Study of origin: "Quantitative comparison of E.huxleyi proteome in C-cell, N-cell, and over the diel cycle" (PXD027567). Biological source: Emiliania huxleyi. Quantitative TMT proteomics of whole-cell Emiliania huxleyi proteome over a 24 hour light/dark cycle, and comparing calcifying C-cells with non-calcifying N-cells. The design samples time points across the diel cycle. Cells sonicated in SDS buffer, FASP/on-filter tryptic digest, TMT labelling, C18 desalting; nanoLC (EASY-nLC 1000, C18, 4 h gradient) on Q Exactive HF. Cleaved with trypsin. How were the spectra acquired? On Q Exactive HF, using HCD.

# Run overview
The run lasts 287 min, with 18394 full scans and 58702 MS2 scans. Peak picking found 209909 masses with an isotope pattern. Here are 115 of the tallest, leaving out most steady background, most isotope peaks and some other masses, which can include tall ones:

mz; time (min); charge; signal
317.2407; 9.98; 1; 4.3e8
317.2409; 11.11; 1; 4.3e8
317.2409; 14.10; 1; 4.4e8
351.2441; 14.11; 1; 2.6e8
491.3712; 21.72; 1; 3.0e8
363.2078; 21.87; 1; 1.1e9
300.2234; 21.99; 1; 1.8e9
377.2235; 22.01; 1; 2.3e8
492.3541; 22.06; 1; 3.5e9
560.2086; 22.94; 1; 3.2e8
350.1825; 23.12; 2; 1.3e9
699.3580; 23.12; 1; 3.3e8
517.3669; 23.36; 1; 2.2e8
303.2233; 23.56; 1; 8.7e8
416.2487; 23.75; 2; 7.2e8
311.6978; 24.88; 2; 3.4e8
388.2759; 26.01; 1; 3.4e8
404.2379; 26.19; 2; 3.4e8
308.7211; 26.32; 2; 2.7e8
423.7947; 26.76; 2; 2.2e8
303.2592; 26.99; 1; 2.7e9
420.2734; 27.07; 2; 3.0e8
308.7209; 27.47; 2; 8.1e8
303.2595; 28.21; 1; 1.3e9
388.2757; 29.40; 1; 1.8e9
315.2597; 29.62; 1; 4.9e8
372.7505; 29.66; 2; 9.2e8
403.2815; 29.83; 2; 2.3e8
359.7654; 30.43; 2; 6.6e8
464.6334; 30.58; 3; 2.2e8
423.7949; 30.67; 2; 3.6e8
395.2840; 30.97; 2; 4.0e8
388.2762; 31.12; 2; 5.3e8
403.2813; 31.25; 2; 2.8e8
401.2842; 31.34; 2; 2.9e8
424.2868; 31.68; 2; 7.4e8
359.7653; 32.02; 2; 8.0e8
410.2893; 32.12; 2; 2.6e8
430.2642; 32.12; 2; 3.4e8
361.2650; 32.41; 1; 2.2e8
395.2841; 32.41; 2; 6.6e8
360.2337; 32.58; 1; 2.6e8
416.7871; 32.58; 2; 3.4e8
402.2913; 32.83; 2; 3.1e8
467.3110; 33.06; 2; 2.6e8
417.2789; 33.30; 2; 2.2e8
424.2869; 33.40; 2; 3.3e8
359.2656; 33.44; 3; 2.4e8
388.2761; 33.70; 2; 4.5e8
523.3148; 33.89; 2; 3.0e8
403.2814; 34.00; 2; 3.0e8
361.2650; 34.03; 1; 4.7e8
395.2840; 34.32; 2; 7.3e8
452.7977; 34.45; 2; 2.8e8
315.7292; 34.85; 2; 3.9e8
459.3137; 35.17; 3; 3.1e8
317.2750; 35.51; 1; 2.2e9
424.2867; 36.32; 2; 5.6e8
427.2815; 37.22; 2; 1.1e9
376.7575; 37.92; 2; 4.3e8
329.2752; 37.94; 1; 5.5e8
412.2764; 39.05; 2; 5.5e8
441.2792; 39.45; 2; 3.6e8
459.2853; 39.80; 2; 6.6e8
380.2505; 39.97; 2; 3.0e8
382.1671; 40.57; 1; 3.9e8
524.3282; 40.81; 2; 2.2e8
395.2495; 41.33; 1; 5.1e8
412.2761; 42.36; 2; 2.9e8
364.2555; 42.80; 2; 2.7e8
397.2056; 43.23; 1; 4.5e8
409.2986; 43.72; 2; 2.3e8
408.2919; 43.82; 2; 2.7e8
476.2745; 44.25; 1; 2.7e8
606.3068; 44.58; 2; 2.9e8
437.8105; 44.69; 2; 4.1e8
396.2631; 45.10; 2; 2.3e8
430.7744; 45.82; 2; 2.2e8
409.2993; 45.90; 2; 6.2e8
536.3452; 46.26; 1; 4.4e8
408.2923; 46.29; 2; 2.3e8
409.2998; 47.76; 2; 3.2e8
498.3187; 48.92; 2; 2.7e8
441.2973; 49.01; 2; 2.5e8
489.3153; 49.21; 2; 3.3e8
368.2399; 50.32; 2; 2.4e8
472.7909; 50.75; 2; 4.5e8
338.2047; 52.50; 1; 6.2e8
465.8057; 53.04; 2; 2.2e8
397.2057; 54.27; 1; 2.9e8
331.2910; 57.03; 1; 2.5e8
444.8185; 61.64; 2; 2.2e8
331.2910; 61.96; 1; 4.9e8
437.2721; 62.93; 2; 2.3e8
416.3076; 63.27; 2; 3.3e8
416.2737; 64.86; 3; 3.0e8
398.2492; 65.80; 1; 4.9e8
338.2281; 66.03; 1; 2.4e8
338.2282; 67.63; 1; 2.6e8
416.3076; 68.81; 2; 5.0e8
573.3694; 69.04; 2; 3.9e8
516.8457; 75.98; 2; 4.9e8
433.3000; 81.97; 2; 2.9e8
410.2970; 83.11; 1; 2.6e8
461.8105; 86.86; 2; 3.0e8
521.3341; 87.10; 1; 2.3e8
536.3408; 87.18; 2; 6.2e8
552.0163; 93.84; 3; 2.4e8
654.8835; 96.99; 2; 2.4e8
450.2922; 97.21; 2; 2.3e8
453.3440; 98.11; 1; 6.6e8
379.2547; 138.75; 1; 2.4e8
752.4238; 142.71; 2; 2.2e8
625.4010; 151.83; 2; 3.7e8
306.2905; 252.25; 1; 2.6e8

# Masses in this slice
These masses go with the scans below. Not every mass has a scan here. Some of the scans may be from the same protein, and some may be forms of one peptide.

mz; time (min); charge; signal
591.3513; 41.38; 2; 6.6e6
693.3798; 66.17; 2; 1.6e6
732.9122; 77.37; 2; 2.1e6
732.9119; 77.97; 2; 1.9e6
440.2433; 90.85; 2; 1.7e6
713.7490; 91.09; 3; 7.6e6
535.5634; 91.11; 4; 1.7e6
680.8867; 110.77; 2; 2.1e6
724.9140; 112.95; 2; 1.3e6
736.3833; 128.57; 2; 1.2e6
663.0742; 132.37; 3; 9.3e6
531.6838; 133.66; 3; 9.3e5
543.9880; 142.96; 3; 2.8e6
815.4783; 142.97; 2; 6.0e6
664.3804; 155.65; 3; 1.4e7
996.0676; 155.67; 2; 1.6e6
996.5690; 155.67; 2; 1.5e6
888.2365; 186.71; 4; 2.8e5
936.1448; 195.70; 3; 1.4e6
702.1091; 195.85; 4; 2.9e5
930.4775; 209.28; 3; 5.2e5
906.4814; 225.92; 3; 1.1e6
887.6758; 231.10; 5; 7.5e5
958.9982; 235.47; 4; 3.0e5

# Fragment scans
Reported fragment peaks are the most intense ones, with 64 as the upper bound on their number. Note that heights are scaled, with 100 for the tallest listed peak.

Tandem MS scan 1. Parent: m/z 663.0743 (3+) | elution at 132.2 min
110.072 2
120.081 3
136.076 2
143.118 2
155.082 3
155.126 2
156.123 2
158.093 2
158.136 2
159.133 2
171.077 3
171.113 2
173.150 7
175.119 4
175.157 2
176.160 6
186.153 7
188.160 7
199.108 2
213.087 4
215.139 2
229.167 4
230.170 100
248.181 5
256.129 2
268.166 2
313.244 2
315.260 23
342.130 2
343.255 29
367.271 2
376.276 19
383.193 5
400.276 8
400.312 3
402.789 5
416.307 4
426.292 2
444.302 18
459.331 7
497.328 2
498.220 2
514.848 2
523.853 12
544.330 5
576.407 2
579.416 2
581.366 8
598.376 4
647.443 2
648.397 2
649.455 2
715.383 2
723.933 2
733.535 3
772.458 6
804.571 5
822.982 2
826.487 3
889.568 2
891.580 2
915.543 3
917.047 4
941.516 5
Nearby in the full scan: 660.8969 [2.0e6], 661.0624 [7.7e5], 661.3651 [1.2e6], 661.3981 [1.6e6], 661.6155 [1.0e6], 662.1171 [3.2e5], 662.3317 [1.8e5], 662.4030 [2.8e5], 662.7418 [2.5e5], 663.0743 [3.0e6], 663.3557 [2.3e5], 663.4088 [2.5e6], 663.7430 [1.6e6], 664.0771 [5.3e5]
Assignments:
  143.118 GI-CO internal
  155.082 PG internal
  171.113 GI internal
  199.108 TP internal
  230.170 cleaved tag
  256.129 TPG internal
  268.166 PGI internal
  315.260 a1
  343.255 b1
  367.271 y2^2+
  376.276 y1
  383.193 PGID internal
  402.789 y3^2+
  416.307 a2
  426.292 b2-H2O
  444.302 b2
  459.331 y4^2+
  498.220 PGIDD internal
  514.848 y5-H2O^2+
  523.853 y5^2+
  581.366 y6^2+
  598.376 b4
  723.933 y9^2+
  733.535 y2
  772.458 y10^2+
  804.571 y3
  822.982 y11^2+
  826.487 b6
  941.516 b7
Peptide call: (tmt)-ITPGIDDEIAK(tmt)K(tmt)
Confidence in the match: very high, 99%
Competing matches: none

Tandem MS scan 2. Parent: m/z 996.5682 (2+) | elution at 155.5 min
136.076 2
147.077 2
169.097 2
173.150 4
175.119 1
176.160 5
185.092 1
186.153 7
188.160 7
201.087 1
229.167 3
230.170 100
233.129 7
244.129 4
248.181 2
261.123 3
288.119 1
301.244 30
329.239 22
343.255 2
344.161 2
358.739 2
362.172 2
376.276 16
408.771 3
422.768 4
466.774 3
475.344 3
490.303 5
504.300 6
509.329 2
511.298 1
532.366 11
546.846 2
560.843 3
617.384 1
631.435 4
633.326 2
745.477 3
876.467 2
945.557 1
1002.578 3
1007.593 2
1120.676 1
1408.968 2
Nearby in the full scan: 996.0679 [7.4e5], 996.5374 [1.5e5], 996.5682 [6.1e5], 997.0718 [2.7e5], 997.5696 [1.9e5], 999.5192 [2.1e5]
Assignments:
  136.076 immonium Y
  230.170 cleaved tag
  288.119 TEG internal
  301.244 a1
  329.239 b1
  344.161 PYT-H2O internal
  362.172 PYT internal
  376.276 y1
  475.344 y2
  532.366 y3
  631.435 y4
  745.477 y5
  876.467 b6
  945.557 y7
  1002.578 y8
Peptide call: (tmt)-VPYTEGLGAENVGVK(tmt) with an M+1 precursor
Confidence in the match: very high, 99%
Competing matches: none

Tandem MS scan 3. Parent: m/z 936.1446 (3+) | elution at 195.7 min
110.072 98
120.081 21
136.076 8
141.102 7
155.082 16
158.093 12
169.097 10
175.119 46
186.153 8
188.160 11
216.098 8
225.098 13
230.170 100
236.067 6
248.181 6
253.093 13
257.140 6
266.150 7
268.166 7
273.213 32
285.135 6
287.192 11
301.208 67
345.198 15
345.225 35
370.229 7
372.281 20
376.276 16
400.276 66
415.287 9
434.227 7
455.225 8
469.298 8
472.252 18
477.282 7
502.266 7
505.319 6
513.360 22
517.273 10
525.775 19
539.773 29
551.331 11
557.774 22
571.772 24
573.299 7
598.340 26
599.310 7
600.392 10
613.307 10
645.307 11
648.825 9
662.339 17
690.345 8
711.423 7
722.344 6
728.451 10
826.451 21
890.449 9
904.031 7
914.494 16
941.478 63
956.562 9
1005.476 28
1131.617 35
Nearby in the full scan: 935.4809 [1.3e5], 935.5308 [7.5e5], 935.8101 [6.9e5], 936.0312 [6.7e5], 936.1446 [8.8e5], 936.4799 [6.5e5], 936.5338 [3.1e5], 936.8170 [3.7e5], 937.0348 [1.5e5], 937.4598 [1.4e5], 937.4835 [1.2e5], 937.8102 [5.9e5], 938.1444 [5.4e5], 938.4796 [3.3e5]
Assignments:
  110.072 immonium H
  120.081 immonium F
  136.076 immonium Y
  158.093 y1-NH3
  175.119 y1
  230.170 cleaved tag
  268.166 PGI internal
  287.192 b1
  345.225 y3
  370.229 b2-CH4SO
  434.227 b2
  469.298 b3-CH4SO
  502.266 PGIYA internal
  517.273 y5
  571.772 b8^2+
  598.340 b4-CH4SO
  645.307 b9^2+
  662.339 b4
  711.423 b5-CH4SO
  722.344 b11-H2O^2+
  826.451 b6-CH4SO
  890.449 b6
  941.478 b7-CH4SO
  1005.476 b7
  1131.617 y11
Peptide call: (tmt)-GM(ox)VEIDDHFATNVPGIYAIGDAVR with an M+1 precursor
Confidence in the match: high, 90%
Competing matches: none

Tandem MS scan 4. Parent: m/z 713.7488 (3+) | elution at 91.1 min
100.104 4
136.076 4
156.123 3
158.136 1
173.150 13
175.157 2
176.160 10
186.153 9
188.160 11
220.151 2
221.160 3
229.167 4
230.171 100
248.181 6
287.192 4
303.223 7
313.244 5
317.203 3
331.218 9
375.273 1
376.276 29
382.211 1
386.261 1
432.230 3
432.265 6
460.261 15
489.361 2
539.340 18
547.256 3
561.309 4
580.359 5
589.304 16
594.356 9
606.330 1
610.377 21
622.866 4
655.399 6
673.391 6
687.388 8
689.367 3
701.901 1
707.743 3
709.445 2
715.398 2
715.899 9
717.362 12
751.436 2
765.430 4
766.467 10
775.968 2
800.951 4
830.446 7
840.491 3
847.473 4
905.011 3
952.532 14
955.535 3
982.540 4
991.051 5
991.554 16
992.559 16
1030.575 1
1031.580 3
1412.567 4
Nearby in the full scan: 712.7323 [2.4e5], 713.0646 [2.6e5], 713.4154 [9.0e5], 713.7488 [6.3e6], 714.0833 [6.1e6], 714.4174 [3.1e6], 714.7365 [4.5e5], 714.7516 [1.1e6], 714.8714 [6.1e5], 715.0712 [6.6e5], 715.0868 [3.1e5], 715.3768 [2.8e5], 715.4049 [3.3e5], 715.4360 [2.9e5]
Assignments:
  136.076 immonium Y
  230.171 cleaved tag
  303.223 a1
  331.218 b1
  376.276 y1
  432.265 a2
  460.261 b2
  539.340 y2
  561.309 a3
  589.304 b3
  594.356 b6^2+
  610.377 y3
  622.866 b7^2+
  655.399 y8^2+
  687.388 b8^2+
  689.367 a4
  707.743 p-H2O^3+
  709.445 y4
  715.899 b9^2+
  717.362 b4
  765.430 b10^2+
  766.467 y5
  775.968 y10^2+
  800.951 b11^2+
  830.446 b5
  840.491 y11^2+
  905.011 y12^2+
  952.532 y7
Peptide call: (tmt)-TEEQLK(tmt)GEGVAYK(tmt)
Confidence in the match: very high, 99%
Competing matches: none

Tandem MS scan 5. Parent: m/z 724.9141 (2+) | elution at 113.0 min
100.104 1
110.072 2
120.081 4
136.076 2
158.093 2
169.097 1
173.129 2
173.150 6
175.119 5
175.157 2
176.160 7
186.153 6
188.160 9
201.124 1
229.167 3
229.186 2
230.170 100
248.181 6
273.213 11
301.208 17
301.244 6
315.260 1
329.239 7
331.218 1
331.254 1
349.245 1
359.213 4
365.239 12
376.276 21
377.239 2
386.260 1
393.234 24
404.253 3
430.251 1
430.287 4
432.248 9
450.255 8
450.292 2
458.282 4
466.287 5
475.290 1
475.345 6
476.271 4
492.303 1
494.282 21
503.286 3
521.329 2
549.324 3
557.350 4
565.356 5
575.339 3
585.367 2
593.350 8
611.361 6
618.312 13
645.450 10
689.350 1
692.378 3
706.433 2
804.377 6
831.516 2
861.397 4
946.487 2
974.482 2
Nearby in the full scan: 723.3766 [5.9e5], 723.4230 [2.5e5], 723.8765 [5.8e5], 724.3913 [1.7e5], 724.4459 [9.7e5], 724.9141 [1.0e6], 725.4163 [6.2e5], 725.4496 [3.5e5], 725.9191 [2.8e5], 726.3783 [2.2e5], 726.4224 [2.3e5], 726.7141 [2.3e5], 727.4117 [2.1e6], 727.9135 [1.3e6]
Assignments:
  230.170 cleaved tag
  273.213 a1
  301.208 b1
  376.276 y1
  404.253 a2
  432.248 b2
  475.290 a3
  475.345 y2
  503.286 b3
  618.312 b4
  645.450 y4
  689.350 b5
  804.377 b6
  831.516 y6
  861.397 b7
  946.487 a8
  974.482 b8
Peptide call: (tmt)-AMADADGLVK(tmt)
Confidence in the match: very high, 99%
Competing matches: none

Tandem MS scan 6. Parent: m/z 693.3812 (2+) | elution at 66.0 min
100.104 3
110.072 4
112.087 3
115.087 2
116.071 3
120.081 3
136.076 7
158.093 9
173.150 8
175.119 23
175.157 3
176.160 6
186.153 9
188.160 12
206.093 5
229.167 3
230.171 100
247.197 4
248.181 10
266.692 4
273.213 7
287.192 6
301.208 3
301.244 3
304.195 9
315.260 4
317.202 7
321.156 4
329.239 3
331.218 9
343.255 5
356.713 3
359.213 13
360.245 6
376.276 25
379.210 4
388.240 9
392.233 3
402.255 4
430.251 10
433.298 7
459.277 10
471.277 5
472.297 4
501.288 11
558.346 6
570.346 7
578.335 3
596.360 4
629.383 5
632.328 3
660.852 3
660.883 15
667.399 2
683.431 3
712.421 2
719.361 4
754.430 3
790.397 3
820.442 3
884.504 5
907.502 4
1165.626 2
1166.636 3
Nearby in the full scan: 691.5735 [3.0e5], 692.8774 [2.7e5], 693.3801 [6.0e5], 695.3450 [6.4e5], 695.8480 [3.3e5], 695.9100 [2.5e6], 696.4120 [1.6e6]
Assignments:
  136.076 immonium Y
  230.171 cleaved tag
  331.218 a1
  359.213 b1
  376.276 y1
  402.255 a2
  430.251 b2
  433.298 y2
  501.288 b3
  596.360 y3
  632.328 b4
  667.399 y4
  719.361 b5
  754.430 y5
  790.397 b6
Peptide call: (tmt)-EAAMSAYGK(tmt)
Confidence in the match: very high, 99%
Competing matches: none

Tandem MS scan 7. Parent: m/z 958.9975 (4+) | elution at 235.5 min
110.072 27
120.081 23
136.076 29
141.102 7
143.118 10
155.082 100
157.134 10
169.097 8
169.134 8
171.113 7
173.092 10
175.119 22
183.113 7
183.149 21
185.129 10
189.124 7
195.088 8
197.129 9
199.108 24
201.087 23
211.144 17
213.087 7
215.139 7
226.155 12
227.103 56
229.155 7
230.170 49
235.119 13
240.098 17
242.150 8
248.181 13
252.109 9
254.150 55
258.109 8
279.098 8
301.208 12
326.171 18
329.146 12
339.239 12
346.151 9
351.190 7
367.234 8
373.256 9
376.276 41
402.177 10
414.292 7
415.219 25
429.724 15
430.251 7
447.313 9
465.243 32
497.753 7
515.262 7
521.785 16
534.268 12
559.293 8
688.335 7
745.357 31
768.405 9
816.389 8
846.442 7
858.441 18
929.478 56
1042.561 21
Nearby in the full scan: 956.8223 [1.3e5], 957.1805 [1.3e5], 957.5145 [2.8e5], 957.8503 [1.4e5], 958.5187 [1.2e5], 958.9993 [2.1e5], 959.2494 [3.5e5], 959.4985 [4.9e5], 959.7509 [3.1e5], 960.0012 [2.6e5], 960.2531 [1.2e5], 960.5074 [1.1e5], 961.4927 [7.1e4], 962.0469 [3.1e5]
Assignments:
  110.072 immonium H
  136.076 immonium Y
  171.113 y2-H2O
  189.124 y2
  230.170 cleaved tag
  242.150 GIA internal
  252.109 GGH internal
  254.150 PGV internal
  301.208 b1
  326.171 PEV internal
  329.146 AEQ internal
  367.234 IPGV internal
  402.177 YTH internal
  415.219 y4
  430.251 b2
  465.243 y8^2+
  515.262 IYTH internal
  534.268 y5-H2O
  559.293 b3
  688.335 b4
  745.357 b5
  816.389 y7
  858.441 b6
  929.478 b7
  1042.561 b8
Peptide call: (tmt)-AEEEGIAIAEQLAGLGGHVNYDAIPGVIYTHPEVA
Confidence in the match: high, 90%
Competing matches: none

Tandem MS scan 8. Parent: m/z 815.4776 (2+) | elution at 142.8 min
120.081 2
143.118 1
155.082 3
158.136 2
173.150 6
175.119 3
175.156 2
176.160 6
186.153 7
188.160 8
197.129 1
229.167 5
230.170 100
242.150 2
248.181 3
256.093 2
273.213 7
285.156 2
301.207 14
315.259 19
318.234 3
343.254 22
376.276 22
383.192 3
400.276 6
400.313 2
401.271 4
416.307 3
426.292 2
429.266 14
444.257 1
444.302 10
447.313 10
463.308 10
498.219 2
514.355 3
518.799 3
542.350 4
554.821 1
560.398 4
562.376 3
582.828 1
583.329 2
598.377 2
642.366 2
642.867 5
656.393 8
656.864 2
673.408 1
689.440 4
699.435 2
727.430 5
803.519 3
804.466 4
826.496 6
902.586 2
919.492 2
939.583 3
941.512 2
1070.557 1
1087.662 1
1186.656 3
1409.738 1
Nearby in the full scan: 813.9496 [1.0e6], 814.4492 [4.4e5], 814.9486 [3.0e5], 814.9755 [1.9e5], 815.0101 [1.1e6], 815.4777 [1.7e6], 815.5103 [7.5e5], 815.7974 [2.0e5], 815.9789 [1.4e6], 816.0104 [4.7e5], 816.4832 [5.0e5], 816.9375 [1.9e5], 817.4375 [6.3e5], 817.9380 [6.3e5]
Relative to scan 1, the neutral mass is about 357.26 Da lighter. The peaks in common include that scan's b1, b2, b4, b7 and y1. Moved by the same mass: scan 1's y3 to 447.313 (y2 here).
Assignments:
  230.170 cleaved tag
  315.259 a1
  343.254 b1
  376.276 y1
  383.192 PGID internal
  416.307 a2
  426.292 b2-H2O
  444.302 b2
  447.313 y2
  498.219 PGIDD internal
  560.398 y3
  598.377 b4
  689.440 y4
  804.466 y5
  919.492 y6
  941.512 b7
  1070.557 b8
  1186.656 y9
Peptide call: (tmt)-ITPGIDDEIAK(tmt)
Confidence in the match: very high, 99%
Competing matches: none
Probable co-eluting peptide: (tmt)-AQINAVIQVSK(tmt), 2+, precursor 815.01. Ions: b2 429.266, y2 463.308, b3 542.350, y3 562.376, b4 656.393, b5 727.430, y5 803.519, b6 826.496, y6 902.586, b7 939.583, y8 1087.662

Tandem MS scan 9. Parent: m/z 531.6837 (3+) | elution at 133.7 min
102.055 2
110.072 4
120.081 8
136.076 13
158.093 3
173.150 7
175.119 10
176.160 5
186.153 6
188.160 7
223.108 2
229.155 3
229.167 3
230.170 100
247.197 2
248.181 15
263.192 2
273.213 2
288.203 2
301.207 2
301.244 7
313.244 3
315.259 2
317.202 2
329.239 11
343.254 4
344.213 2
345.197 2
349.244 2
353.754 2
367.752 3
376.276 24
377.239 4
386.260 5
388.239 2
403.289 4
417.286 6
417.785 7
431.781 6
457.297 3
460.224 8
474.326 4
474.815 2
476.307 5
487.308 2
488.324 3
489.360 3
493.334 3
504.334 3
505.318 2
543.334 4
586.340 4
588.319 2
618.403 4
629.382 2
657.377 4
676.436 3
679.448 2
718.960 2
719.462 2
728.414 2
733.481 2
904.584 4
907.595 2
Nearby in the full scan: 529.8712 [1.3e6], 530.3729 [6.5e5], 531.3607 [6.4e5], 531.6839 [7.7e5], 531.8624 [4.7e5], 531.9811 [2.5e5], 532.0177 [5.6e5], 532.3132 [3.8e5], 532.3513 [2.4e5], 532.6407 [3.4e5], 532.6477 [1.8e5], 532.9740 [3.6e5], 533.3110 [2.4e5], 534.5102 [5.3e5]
Assignments:
  102.055 immonium E
  120.081 immonium F
  230.170 cleaved tag
  349.244 a1
  367.752 b2^2+
  376.276 y1
  377.239 b1
  431.781 b3^2+
  487.308 y2-H2O
  488.324 b4^2+
  505.318 y2
  618.403 y3
Peptide call: (tmt)-FK(tmt)QILEK(tmt)
Confidence in the match: high, 90%
Competing matches: none

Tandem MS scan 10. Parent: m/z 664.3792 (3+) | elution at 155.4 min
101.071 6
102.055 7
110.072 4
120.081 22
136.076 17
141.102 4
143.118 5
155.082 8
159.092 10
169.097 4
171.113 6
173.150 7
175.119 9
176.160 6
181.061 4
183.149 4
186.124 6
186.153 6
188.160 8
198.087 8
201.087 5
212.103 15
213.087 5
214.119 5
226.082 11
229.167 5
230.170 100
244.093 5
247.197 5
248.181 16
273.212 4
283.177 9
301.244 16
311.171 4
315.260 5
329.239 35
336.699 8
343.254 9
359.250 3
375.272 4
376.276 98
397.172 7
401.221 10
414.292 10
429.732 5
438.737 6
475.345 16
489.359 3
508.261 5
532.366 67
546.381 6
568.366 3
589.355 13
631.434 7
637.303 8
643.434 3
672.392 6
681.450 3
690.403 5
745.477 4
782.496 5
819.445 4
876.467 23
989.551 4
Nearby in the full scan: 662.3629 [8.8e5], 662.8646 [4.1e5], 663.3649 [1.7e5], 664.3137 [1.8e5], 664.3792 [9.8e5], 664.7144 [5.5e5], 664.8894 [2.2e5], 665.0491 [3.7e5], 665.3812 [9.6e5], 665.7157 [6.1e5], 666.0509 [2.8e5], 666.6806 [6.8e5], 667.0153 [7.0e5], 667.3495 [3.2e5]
Assignments:
  102.055 immonium E
  136.076 immonium Y
  143.118 GL-CO internal
  171.113 GL internal
  186.124 NV-CO internal
  201.087 AE internal
  214.119 NV internal
  226.082 EN-H2O internal
  230.170 cleaved tag
  244.093 EN internal
  301.244 a1
  329.239 b1
  359.250 y1-NH3
  376.276 y1
  475.345 y2
  532.366 y3
  589.355 b3
  631.434 y4
  672.392 b4-H2O
  690.403 b4
  745.477 y5
  819.445 b5
  876.467 b6
  989.551 b7
Peptide call: (tmt)-VPYTEGLGAENVGVK(tmt)
Confidence in the match: very high, 99%
Competing matches: none

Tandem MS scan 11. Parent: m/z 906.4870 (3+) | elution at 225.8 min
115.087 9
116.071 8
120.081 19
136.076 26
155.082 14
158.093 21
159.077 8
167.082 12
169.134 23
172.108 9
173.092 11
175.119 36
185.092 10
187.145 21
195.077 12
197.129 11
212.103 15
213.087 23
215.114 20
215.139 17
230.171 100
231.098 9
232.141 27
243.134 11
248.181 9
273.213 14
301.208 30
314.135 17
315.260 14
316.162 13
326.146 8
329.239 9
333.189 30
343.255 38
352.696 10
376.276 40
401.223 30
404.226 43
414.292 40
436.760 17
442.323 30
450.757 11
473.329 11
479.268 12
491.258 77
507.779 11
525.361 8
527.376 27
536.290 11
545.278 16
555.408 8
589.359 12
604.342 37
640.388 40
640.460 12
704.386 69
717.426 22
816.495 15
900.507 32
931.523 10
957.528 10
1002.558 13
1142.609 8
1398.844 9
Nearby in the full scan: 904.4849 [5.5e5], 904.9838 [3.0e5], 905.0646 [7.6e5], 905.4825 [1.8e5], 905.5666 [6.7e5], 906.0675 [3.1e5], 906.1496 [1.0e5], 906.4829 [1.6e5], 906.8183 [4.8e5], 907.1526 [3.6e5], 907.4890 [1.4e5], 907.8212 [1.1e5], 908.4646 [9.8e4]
Assignments:
  155.082 AT-H2O internal
  158.093 y1-NH3
  159.077 SA internal
  169.134 PV-CO internal
  173.092 AT internal
  175.119 y1
  185.092 DP-CO internal
  187.145 TL-CO internal
  197.129 PV internal
  213.087 DP internal
  215.114 y2-NH3
  215.139 TL internal
  230.171 cleaved tag
  231.098 TE internal
  232.141 y2
  243.134 LE internal
  315.260 a1
  316.162 y3-NH3
  333.189 y3
  343.255 b1
  404.226 y4
  442.323 b2
  491.258 y5
  525.361 b3-CH4SO
  589.359 b3
  604.342 y6
  640.388 b4-CH4SO
  704.386 b4
  717.426 y7
  816.495 y8
  900.507 b6
  931.523 y9
  957.528 b7
  1002.558 y10
  1142.609 b10
Peptide call: (tmt)-LVM(ox)DPVGGGATETLEADVILSATGR
Confidence in the match: high, 90%
Competing matches: none

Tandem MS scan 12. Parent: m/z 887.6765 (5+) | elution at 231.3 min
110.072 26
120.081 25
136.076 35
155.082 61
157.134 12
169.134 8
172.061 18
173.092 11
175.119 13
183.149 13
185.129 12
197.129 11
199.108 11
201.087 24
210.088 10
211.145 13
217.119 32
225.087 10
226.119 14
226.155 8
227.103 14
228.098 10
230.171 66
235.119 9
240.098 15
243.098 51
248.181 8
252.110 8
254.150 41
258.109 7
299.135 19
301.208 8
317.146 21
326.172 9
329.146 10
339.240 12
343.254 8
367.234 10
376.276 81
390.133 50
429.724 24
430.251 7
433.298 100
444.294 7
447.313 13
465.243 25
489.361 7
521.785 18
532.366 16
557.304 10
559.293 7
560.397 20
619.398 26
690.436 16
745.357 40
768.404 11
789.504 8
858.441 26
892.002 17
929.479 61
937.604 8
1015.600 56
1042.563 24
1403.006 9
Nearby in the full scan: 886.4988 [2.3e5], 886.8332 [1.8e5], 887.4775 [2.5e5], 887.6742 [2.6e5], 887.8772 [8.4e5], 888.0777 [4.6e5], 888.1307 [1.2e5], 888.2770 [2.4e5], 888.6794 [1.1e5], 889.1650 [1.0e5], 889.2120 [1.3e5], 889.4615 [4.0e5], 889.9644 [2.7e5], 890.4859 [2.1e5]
Assignments:
  110.072 immonium H
  136.076 immonium Y
  155.082 PG internal
  157.134 IA-CO internal
  173.092 AE-CO internal
  183.149 IP-CO internal
  185.129 IA internal
  199.108 PE-CO internal
  201.087 AE internal
  211.145 IP internal
  227.103 PE internal
  230.171 cleaved tag
  235.119 HP internal
  240.098 EQ-H2O internal
  252.110 GGH internal
  254.150 PGV internal
  258.109 EQ internal
  301.208 b1
  326.172 PEV internal
  329.146 AEQ internal
  367.234 IPGV internal
  376.276 y1
  430.251 b2
  433.298 y2
  532.366 y3
  559.293 b3
  619.398 y4
  690.436 y5
  745.357 b5
  789.504 y6
  858.441 b6
  892.002 y15^2+
  929.479 b7
  1015.600 y8
  1042.563 b8
Peptide call: (tmt)-AEEEGIAIAEQLAGLGGHVNYDAIPGVIYTHPEVASVGK(tmt) with an M+1 precursor
Confidence in the match: high, 90%
Competing matches: none

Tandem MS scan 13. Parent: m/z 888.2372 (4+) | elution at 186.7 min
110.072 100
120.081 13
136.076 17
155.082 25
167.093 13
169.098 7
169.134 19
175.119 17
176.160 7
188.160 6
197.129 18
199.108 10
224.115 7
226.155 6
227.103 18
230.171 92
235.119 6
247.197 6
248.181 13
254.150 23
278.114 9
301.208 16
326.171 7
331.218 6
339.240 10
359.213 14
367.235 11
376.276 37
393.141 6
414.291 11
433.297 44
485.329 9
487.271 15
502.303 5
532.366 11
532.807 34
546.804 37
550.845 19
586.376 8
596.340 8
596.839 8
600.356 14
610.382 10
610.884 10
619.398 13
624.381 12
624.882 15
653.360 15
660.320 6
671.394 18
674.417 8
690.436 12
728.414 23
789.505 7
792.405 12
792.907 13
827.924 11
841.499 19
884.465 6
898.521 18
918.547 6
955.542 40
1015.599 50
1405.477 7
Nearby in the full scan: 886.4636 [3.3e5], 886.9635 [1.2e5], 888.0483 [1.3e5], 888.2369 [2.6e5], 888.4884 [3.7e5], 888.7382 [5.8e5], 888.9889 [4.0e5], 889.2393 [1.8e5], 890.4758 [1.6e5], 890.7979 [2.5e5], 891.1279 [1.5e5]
Assignments:
  110.072 immonium H
  136.076 immonium Y
  155.082 PG internal
  199.108 PE-CO internal
  227.103 PE internal
  230.171 cleaved tag
  235.119 HP internal
  254.150 PGV internal
  278.114 NY internal
  326.171 PEV internal
  331.218 a1
  359.213 b1
  367.235 IPGV internal
  376.276 y1
  393.141 NYD internal
  433.297 y2
  487.271 b2
  532.366 y3
  546.804 b9^2+
  596.340 b10^2+
  596.839 b10^2+ isotope
  600.356 b3
  619.398 y4
  653.360 b11^2+
  671.394 b4
  690.436 y5
  728.414 b5
  789.505 y6
  792.405 b13^2+
  792.907 b13^2+ isotope
  827.924 b14^2+
  841.499 b6
  884.465 b15^2+
  898.521 b7
  918.547 y7
  955.542 b8
  1015.599 y8
Peptide call: (tmt)-EQLAGLGGHVNYDAIPGVIYTHPEVASVGK(tmt)
Confidence in the match: very high, 99%
Competing matches: none

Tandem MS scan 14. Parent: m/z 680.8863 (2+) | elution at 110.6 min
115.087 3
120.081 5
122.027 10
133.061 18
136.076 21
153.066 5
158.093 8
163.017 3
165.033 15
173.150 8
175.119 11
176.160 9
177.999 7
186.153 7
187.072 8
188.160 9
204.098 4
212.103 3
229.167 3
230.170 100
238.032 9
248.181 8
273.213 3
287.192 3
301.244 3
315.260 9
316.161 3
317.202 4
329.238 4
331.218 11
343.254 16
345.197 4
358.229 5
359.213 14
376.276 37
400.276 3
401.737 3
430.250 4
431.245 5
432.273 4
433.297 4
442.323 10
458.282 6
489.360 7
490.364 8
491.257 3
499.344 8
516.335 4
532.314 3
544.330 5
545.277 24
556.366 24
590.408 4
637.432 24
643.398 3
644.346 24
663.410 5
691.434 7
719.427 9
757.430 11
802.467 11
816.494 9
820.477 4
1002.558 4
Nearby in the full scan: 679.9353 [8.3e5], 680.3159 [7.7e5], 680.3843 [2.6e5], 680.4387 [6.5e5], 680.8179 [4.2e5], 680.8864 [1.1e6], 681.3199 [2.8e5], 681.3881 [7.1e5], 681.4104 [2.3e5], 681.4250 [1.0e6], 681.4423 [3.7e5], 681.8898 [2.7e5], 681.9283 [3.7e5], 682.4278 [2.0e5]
Relative to scan 11, the neutral mass is about 1356.68 Da lighter. The peaks in common include that scan's y1, y5, y8 and y10.
Assignments:
  158.093 y1-NH3
  175.119 y1
  230.170 cleaved tag
  316.161 y3-NH3
  331.218 a1
  359.213 b1
  430.250 b2
  491.257 y5
  545.277 b3
  644.346 b4
  757.430 b5
  816.494 y8
  1002.558 y10
Peptide call: (tmt)-EADVILSATGR
Confidence in the match: very high, 99%
Competing matches: none

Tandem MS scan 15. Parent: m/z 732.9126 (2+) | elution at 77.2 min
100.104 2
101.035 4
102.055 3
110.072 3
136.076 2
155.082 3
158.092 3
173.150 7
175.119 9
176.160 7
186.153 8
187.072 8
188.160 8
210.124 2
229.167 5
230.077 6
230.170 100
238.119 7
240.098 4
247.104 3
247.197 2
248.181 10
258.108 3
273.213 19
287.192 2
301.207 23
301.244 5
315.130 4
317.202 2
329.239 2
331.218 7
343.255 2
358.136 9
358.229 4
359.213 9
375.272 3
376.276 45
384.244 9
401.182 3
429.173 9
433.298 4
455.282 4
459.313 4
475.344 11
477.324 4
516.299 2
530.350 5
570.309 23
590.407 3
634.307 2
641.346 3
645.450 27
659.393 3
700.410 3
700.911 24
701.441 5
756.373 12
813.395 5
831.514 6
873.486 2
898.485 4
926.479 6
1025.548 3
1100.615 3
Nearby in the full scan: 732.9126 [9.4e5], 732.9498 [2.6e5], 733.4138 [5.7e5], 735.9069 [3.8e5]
Relative to scan 5, this peptide measures about 16.00 Da heavier. Shared peaks include scan 5's b1, y1, y2, y4 and y6. Moved by the same mass: scan 5's b4 to 634.307.
Assignments:
  230.170 cleaved tag
  258.108 ADA internal
  273.213 a1
  301.207 b1
  376.276 y1
  384.244 b2-CH4SO
  455.282 b3-CH4SO
  475.344 y2
  570.309 b4-CH4SO
  634.307 b4
  641.346 b5-CH4SO
  645.450 y4
  700.911 p-CH4SO^2+
  756.373 b6-CH4SO
  813.395 b7-CH4SO
  831.514 y6
  926.479 b8-CH4SO
  1025.548 b9-CH4SO
  1100.615 y9-CH4SO
Peptide call: (tmt)-AM(ox)ADADGLVK(tmt)
Confidence in the match: very high, 99%
Competing matches: none

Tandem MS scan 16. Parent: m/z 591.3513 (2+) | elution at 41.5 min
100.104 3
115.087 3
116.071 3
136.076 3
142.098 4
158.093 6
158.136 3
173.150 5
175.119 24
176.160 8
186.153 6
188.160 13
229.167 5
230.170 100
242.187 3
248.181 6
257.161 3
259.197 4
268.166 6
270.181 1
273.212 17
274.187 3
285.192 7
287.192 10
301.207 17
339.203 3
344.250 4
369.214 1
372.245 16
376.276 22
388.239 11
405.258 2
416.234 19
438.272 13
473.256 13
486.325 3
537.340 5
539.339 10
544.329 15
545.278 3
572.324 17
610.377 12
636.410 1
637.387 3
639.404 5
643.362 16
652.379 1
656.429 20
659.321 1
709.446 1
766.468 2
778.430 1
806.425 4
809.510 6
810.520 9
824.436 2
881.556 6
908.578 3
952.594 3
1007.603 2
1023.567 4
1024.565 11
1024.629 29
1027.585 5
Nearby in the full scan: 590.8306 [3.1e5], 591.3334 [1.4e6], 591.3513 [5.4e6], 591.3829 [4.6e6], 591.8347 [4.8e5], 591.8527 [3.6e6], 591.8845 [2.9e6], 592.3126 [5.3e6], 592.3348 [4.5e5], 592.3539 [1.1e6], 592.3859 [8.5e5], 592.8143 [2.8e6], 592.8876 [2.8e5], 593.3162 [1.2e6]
Compared with scan 4, the neutral mass is about 957.54 Da lighter. Recurring here: that scan's y1, y2, y3, y4 and y5.
Assignments:
  136.076 immonium Y
  230.170 cleaved tag
  259.197 a1
  287.192 b1
  376.276 y1
  388.239 a2
  416.234 b2
  473.256 b3
  539.339 y2
  544.329 a4
  572.324 b4
  610.377 y3
  643.362 b5
  709.446 y4
  766.468 y5
  778.430 a6
  806.425 b6
Peptide call: (tmt)-GEGVAYK(tmt)
Confidence in the match: very high, 99%
Competing matches: none

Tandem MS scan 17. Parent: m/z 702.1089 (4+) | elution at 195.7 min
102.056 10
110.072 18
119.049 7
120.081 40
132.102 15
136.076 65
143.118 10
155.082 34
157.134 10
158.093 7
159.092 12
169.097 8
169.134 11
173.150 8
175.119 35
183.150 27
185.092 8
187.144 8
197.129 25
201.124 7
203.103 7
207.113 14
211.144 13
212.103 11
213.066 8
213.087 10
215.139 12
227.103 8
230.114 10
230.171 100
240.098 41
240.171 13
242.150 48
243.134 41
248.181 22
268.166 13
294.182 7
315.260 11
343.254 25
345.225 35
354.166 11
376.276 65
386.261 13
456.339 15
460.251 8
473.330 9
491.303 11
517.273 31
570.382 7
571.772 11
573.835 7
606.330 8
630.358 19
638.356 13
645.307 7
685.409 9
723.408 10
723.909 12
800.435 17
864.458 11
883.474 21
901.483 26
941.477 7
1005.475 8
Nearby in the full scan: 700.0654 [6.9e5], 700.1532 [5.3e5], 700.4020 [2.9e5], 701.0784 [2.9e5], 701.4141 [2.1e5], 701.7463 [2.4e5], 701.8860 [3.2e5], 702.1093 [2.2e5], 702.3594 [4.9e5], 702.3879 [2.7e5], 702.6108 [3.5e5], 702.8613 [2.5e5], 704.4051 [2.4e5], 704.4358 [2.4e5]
Assignments:
  102.056 immonium E
  110.072 immonium H
  120.081 immonium F
  136.076 immonium Y
  158.093 y1-NH3
  175.119 y1
  230.171 cleaved tag
  242.150 AIG internal
  268.166 PGI internal
  345.225 y3
  460.251 y4
  517.273 y5
  571.772 b8^2+
  630.358 y6
  645.307 b9^2+
  864.458 y8
  941.477 b7-CH4SO
  1005.475 b7
Peptide call: (tmt)-GM(ox)VEIDDHFATNVPGIYAIGDAVR
Confidence in the match: high, 90%
Competing matches: none

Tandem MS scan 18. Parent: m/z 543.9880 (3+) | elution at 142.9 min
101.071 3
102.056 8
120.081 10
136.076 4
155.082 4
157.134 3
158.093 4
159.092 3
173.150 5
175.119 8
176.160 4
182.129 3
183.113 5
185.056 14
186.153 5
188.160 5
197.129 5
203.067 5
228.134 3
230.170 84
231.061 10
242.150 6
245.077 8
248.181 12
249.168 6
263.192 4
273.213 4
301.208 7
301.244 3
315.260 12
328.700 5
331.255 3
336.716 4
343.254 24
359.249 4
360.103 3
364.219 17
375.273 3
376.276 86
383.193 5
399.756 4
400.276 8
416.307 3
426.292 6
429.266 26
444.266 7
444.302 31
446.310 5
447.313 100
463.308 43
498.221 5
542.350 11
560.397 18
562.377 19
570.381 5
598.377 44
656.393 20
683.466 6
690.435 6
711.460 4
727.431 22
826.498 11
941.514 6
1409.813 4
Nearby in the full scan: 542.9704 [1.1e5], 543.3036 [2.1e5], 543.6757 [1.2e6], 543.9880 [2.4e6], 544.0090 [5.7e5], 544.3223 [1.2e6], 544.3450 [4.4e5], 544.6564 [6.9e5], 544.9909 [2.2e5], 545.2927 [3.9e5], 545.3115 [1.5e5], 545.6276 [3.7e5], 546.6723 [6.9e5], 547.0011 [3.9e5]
Same neutral mass as scan 8, at another charge and at about the same time. Shared peaks include scan 8's b1, b2, b4, b7, y1, y2 and y3.
Assignments:
  102.056 immonium E
  155.082 PG internal
  203.067 DD-CO internal
  230.170 cleaved tag
  231.061 DD internal
  245.077 DE internal
  315.260 a1
  343.254 b1
  359.249 y1-NH3
  360.103 DDE internal
  376.276 y1
  383.193 PGID internal
  416.307 a2
  426.292 b2-H2O
  444.302 b2
  447.313 y2
  498.221 PGIDD internal
  560.397 y3
  570.381 a4
  598.377 b4
  683.466 a5
  711.460 b5
  941.514 b7
Peptide call: (tmt)-ITPGIDDEIAK(tmt)
Confidence in the match: very high, 99%
Competing matches: none
Probable co-eluting peptide: (tmt)-AQINAVIQVSK(tmt), 3+, precursor 543.68. Ions: b2 429.266, y2 463.308, b3 542.350, y3 562.377, b4 656.393, y4 690.435, b5 727.431, b6 826.498

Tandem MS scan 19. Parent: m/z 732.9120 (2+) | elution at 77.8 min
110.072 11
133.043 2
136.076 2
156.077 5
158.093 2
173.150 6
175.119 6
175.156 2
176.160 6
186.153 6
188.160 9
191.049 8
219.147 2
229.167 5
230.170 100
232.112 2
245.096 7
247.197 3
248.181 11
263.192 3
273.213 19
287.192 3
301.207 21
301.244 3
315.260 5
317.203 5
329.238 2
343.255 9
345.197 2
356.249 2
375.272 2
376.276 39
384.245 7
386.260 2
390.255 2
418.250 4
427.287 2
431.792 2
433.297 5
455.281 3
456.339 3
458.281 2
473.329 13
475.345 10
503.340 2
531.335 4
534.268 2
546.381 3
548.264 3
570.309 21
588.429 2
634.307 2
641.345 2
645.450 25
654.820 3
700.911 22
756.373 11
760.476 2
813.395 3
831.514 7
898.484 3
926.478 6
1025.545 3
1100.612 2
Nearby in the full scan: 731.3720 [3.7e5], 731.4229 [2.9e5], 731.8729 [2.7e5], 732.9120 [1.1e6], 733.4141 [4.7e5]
The same precursor as scan 15. Recurring here: scan 15's b1, b4, y1, y2, y4 and y6.
Assignments:
  230.170 cleaved tag
  273.213 a1
  301.207 b1
  376.276 y1
  384.245 b2-CH4SO
  455.281 b3-CH4SO
  475.345 y2
  570.309 b4-CH4SO
  588.429 y3
  634.307 b4
  641.345 b5-CH4SO
  645.450 y4
  700.911 p-CH4SO^2+
  756.373 b6-CH4SO
  760.476 y5
  813.395 b7-CH4SO
  831.514 y6
  926.478 b8-CH4SO
  1025.545 b9-CH4SO
  1100.612 y9-CH4SO
Peptide call: (tmt)-AM(ox)ADADGLVK(tmt)
Confidence in the match: very high, 99%
Competing matches: none

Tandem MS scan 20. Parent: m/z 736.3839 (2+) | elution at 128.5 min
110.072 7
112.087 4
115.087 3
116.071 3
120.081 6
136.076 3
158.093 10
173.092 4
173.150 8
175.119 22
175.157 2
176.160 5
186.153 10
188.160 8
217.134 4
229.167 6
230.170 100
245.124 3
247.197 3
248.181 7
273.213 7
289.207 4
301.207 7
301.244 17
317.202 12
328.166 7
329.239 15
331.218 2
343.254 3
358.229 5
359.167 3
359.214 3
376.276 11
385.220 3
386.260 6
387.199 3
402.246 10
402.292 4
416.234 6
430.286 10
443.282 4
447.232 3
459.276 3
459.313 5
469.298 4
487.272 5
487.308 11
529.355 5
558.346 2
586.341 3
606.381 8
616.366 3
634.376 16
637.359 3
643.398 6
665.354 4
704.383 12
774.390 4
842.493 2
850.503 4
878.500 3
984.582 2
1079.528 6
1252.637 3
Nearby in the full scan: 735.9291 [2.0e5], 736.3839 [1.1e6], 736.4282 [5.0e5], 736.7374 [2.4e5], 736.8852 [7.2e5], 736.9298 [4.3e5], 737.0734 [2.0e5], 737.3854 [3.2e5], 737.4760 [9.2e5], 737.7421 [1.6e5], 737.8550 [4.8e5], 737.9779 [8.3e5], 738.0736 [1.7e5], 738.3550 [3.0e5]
Assignments:
  112.087 immonium R-NH3
  120.081 immonium F
  158.093 y1-NH3
  175.119 y1
  230.170 cleaved tag
  245.124 y2-NH3
  301.244 a1
  329.239 b1
  359.167 y3-NH3
  386.260 b2
  447.232 y4
  459.313 a3
  469.298 b3-H2O
  487.308 b3
  606.381 a4
  616.366 b4-H2O
  634.376 b4
  704.383 p-CH4SO^2+
  774.390 y7-CH4SO
  850.503 a6
  878.500 b6
  1079.528 y10-CH4SO
Peptide call: (tmt)-VGTFPFM(ox)ANSR
Confidence in the match: high, 90%
Competing matches: none
Probable co-eluting peptide: (tmt)-SLVNAQLDNLR, 2+, precursor 736.43. Ions: y3 402.246, b2 430.286, b3 529.355, b4 643.398, b6 842.493

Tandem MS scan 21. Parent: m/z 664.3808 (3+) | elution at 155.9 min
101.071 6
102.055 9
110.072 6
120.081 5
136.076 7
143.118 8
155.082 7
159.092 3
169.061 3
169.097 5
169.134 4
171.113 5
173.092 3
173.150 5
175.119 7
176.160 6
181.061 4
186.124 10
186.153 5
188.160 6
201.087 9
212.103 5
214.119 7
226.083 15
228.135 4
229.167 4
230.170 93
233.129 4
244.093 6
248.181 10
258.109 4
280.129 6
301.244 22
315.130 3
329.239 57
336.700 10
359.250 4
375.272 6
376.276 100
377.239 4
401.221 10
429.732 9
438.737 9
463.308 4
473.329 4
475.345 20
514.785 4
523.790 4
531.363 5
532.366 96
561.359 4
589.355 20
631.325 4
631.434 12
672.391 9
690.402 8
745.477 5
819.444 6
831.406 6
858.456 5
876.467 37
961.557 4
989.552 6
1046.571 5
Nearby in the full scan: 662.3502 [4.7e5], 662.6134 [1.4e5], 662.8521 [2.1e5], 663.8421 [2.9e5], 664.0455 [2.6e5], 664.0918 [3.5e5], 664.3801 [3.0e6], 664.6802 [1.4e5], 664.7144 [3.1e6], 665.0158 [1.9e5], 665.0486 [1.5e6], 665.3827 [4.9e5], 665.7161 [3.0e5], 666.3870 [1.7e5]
Same precursor as scan 10. The peaks in common include that scan's b5, b6, b7, y1, y2, y3, y4 and y5.
Assignments:
  102.055 immonium E
  136.076 immonium Y
  143.118 GL-CO internal
  171.113 GL internal
  173.092 AE-CO internal
  186.124 NV-CO internal
  201.087 AE internal
  214.119 NV internal
  226.083 EN-H2O internal
  228.135 GLG internal
  230.170 cleaved tag
  244.093 EN internal
  258.109 GAE internal
  301.244 a1
  315.130 AEN internal
  329.239 b1
  359.250 y1-NH3
  376.276 y1
  475.345 y2
  532.366 y3
  561.359 a3
  589.355 b3
  631.434 y4
  672.391 b4-H2O
  690.402 b4
  745.477 y5
  819.444 b5
  858.456 b6-H2O
  876.467 b6
  961.557 a7
  989.552 b7
  1046.571 b8
Peptide call: (tmt)-VPYTEGLGAENVGVK(tmt)
Confidence in the match: very high, 99%
Competing matches: none

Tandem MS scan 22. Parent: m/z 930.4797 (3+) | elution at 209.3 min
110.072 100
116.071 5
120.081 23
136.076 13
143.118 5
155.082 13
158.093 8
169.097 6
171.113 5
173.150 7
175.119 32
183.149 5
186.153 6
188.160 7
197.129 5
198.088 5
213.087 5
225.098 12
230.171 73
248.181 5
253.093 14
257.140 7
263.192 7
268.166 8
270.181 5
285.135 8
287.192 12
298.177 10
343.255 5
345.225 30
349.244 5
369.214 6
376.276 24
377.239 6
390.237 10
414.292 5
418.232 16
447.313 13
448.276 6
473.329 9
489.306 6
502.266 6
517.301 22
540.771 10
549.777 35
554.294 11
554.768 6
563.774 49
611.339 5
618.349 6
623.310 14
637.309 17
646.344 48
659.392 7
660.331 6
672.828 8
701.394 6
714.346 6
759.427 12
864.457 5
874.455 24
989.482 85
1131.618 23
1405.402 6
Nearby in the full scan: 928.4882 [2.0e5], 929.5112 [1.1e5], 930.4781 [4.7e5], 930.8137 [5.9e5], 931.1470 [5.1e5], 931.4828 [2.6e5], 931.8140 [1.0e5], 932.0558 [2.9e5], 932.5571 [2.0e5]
Compared with scan 17, this peptide measures about 15.99 Da lighter. The peaks in common include scan 17's y1, y3 and y8. Moved by the same mass, divided by the ion's charge: that scan's b7 to 989.482, b8^2+ to 563.774, b9^2+ to 637.309.
Assignments:
  110.072 immonium H
  120.081 immonium F
  136.076 immonium Y
  143.118 GI-CO internal
  155.082 PG internal
  158.093 y1-NH3
  171.113 GI internal
  175.119 y1
  197.129 VP internal
  225.098 DH-CO internal
  230.171 cleaved tag
  253.093 DH internal
  257.140 HF-CO internal
  268.166 PGI internal
  285.135 HF internal
  287.192 b1
  345.225 y3
  390.237 a2
  418.232 b2
  489.306 a3
  502.266 PGIYA internal
  517.301 b3
  554.768 b8-H2O^2+
  563.774 b8^2+
  618.349 a4
  637.309 b9^2+
  646.344 b4
  672.828 b10^2+
  701.394 y7
  714.346 b11-H2O^2+
  759.427 b5
  864.457 y8
  874.455 b6
  989.482 b7
  1131.618 y11
Peptide call: (tmt)-GMVEIDDHFATNVPGIYAIGDAVR
Confidence in the match: very high, 99%
Competing matches: none

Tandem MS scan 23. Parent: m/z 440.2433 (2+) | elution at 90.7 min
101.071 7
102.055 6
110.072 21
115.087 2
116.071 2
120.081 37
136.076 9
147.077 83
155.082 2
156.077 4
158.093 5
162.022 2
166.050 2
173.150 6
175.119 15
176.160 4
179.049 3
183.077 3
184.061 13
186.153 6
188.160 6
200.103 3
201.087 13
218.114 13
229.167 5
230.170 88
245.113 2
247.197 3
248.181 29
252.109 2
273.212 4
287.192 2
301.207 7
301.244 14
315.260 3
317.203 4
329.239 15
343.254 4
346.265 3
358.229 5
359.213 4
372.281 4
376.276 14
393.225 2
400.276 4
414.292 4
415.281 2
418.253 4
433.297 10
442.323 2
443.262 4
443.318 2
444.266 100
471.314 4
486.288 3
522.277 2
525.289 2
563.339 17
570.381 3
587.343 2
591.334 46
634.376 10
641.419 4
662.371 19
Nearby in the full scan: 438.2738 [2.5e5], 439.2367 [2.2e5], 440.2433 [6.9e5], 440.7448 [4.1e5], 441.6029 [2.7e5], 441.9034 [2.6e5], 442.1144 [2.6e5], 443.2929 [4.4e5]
Assignments: -
Peptide call: unknown

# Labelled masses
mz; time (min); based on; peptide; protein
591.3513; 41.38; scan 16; (tmt)-GEGVAYK(tmt); DLD1
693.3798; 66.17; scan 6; (tmt)-EAAMSAYGK(tmt); DLD1
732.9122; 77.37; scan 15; (tmt)-AM(ox)ADADGLVK(tmt); DLD1
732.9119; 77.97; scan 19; (tmt)-AM(ox)ADADGLVK(tmt); DLD1
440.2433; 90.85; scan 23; unassigned; -
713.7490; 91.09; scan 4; (tmt)-TEEQLK(tmt)GEGVAYK(tmt); DLD1
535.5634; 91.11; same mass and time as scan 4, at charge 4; (tmt)-TEEQLK(tmt)GEGVAYK(tmt); DLD1
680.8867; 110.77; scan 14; (tmt)-EADVILSATGR; DLD1
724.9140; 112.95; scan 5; (tmt)-AMADADGLVK(tmt); DLD1
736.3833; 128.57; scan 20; (tmt)-VGTFPFM(ox)ANSR; DLD1
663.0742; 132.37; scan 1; (tmt)-ITPGIDDEIAK(tmt)K(tmt); DLD1
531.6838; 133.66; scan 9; (tmt)-FK(tmt)QILEK(tmt); DLD1
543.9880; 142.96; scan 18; (tmt)-ITPGIDDEIAK(tmt); DLD1
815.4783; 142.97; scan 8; (tmt)-ITPGIDDEIAK(tmt); DLD1
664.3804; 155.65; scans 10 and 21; (tmt)-VPYTEGLGAENVGVK(tmt); DLD1
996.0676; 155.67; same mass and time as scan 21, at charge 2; (tmt)-VPYTEGLGAENVGVK(tmt); DLD1
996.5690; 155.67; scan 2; (tmt)-VPYTEGLGAENVGVK(tmt) with an M+1 precursor; DLD1
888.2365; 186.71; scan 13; (tmt)-EQLAGLGGHVNYDAIPGVIYTHPEVASVGK(tmt); DLD1
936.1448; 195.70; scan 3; (tmt)-GM(ox)VEIDDHFATNVPGIYAIGDAVR with an M+1 precursor; DLD1
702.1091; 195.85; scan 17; (tmt)-GM(ox)VEIDDHFATNVPGIYAIGDAVR; DLD1
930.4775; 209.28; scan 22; (tmt)-GMVEIDDHFATNVPGIYAIGDAVR; DLD1
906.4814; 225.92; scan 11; (tmt)-LVM(ox)DPVGGGATETLEADVILSATGR; DLD1
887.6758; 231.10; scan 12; (tmt)-AEEEGIAIAEQLAGLGGHVNYDAIPGVIYTHPEVASVGK(tmt) with an M+1 precursor; DLD1
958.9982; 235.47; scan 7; (tmt)-AEEEGIAIAEQLAGLGGHVNYDAIPGVIYTHPEVA; DLD1

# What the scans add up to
- Scans 1, 2, 3, 4, 5, 6, 7, 8, 9, 10, 11, 12, 13, 14, 15, 16, 17, 18, 19, 20, 21 and 22: 15 peptides of Dihydrolipoyl dehydrogenase (DLD1, R1FEK3). These scans cover residues 234-252, 275-314, 319-342, 350-412, 415-424 and 483-491 of its 495 residues.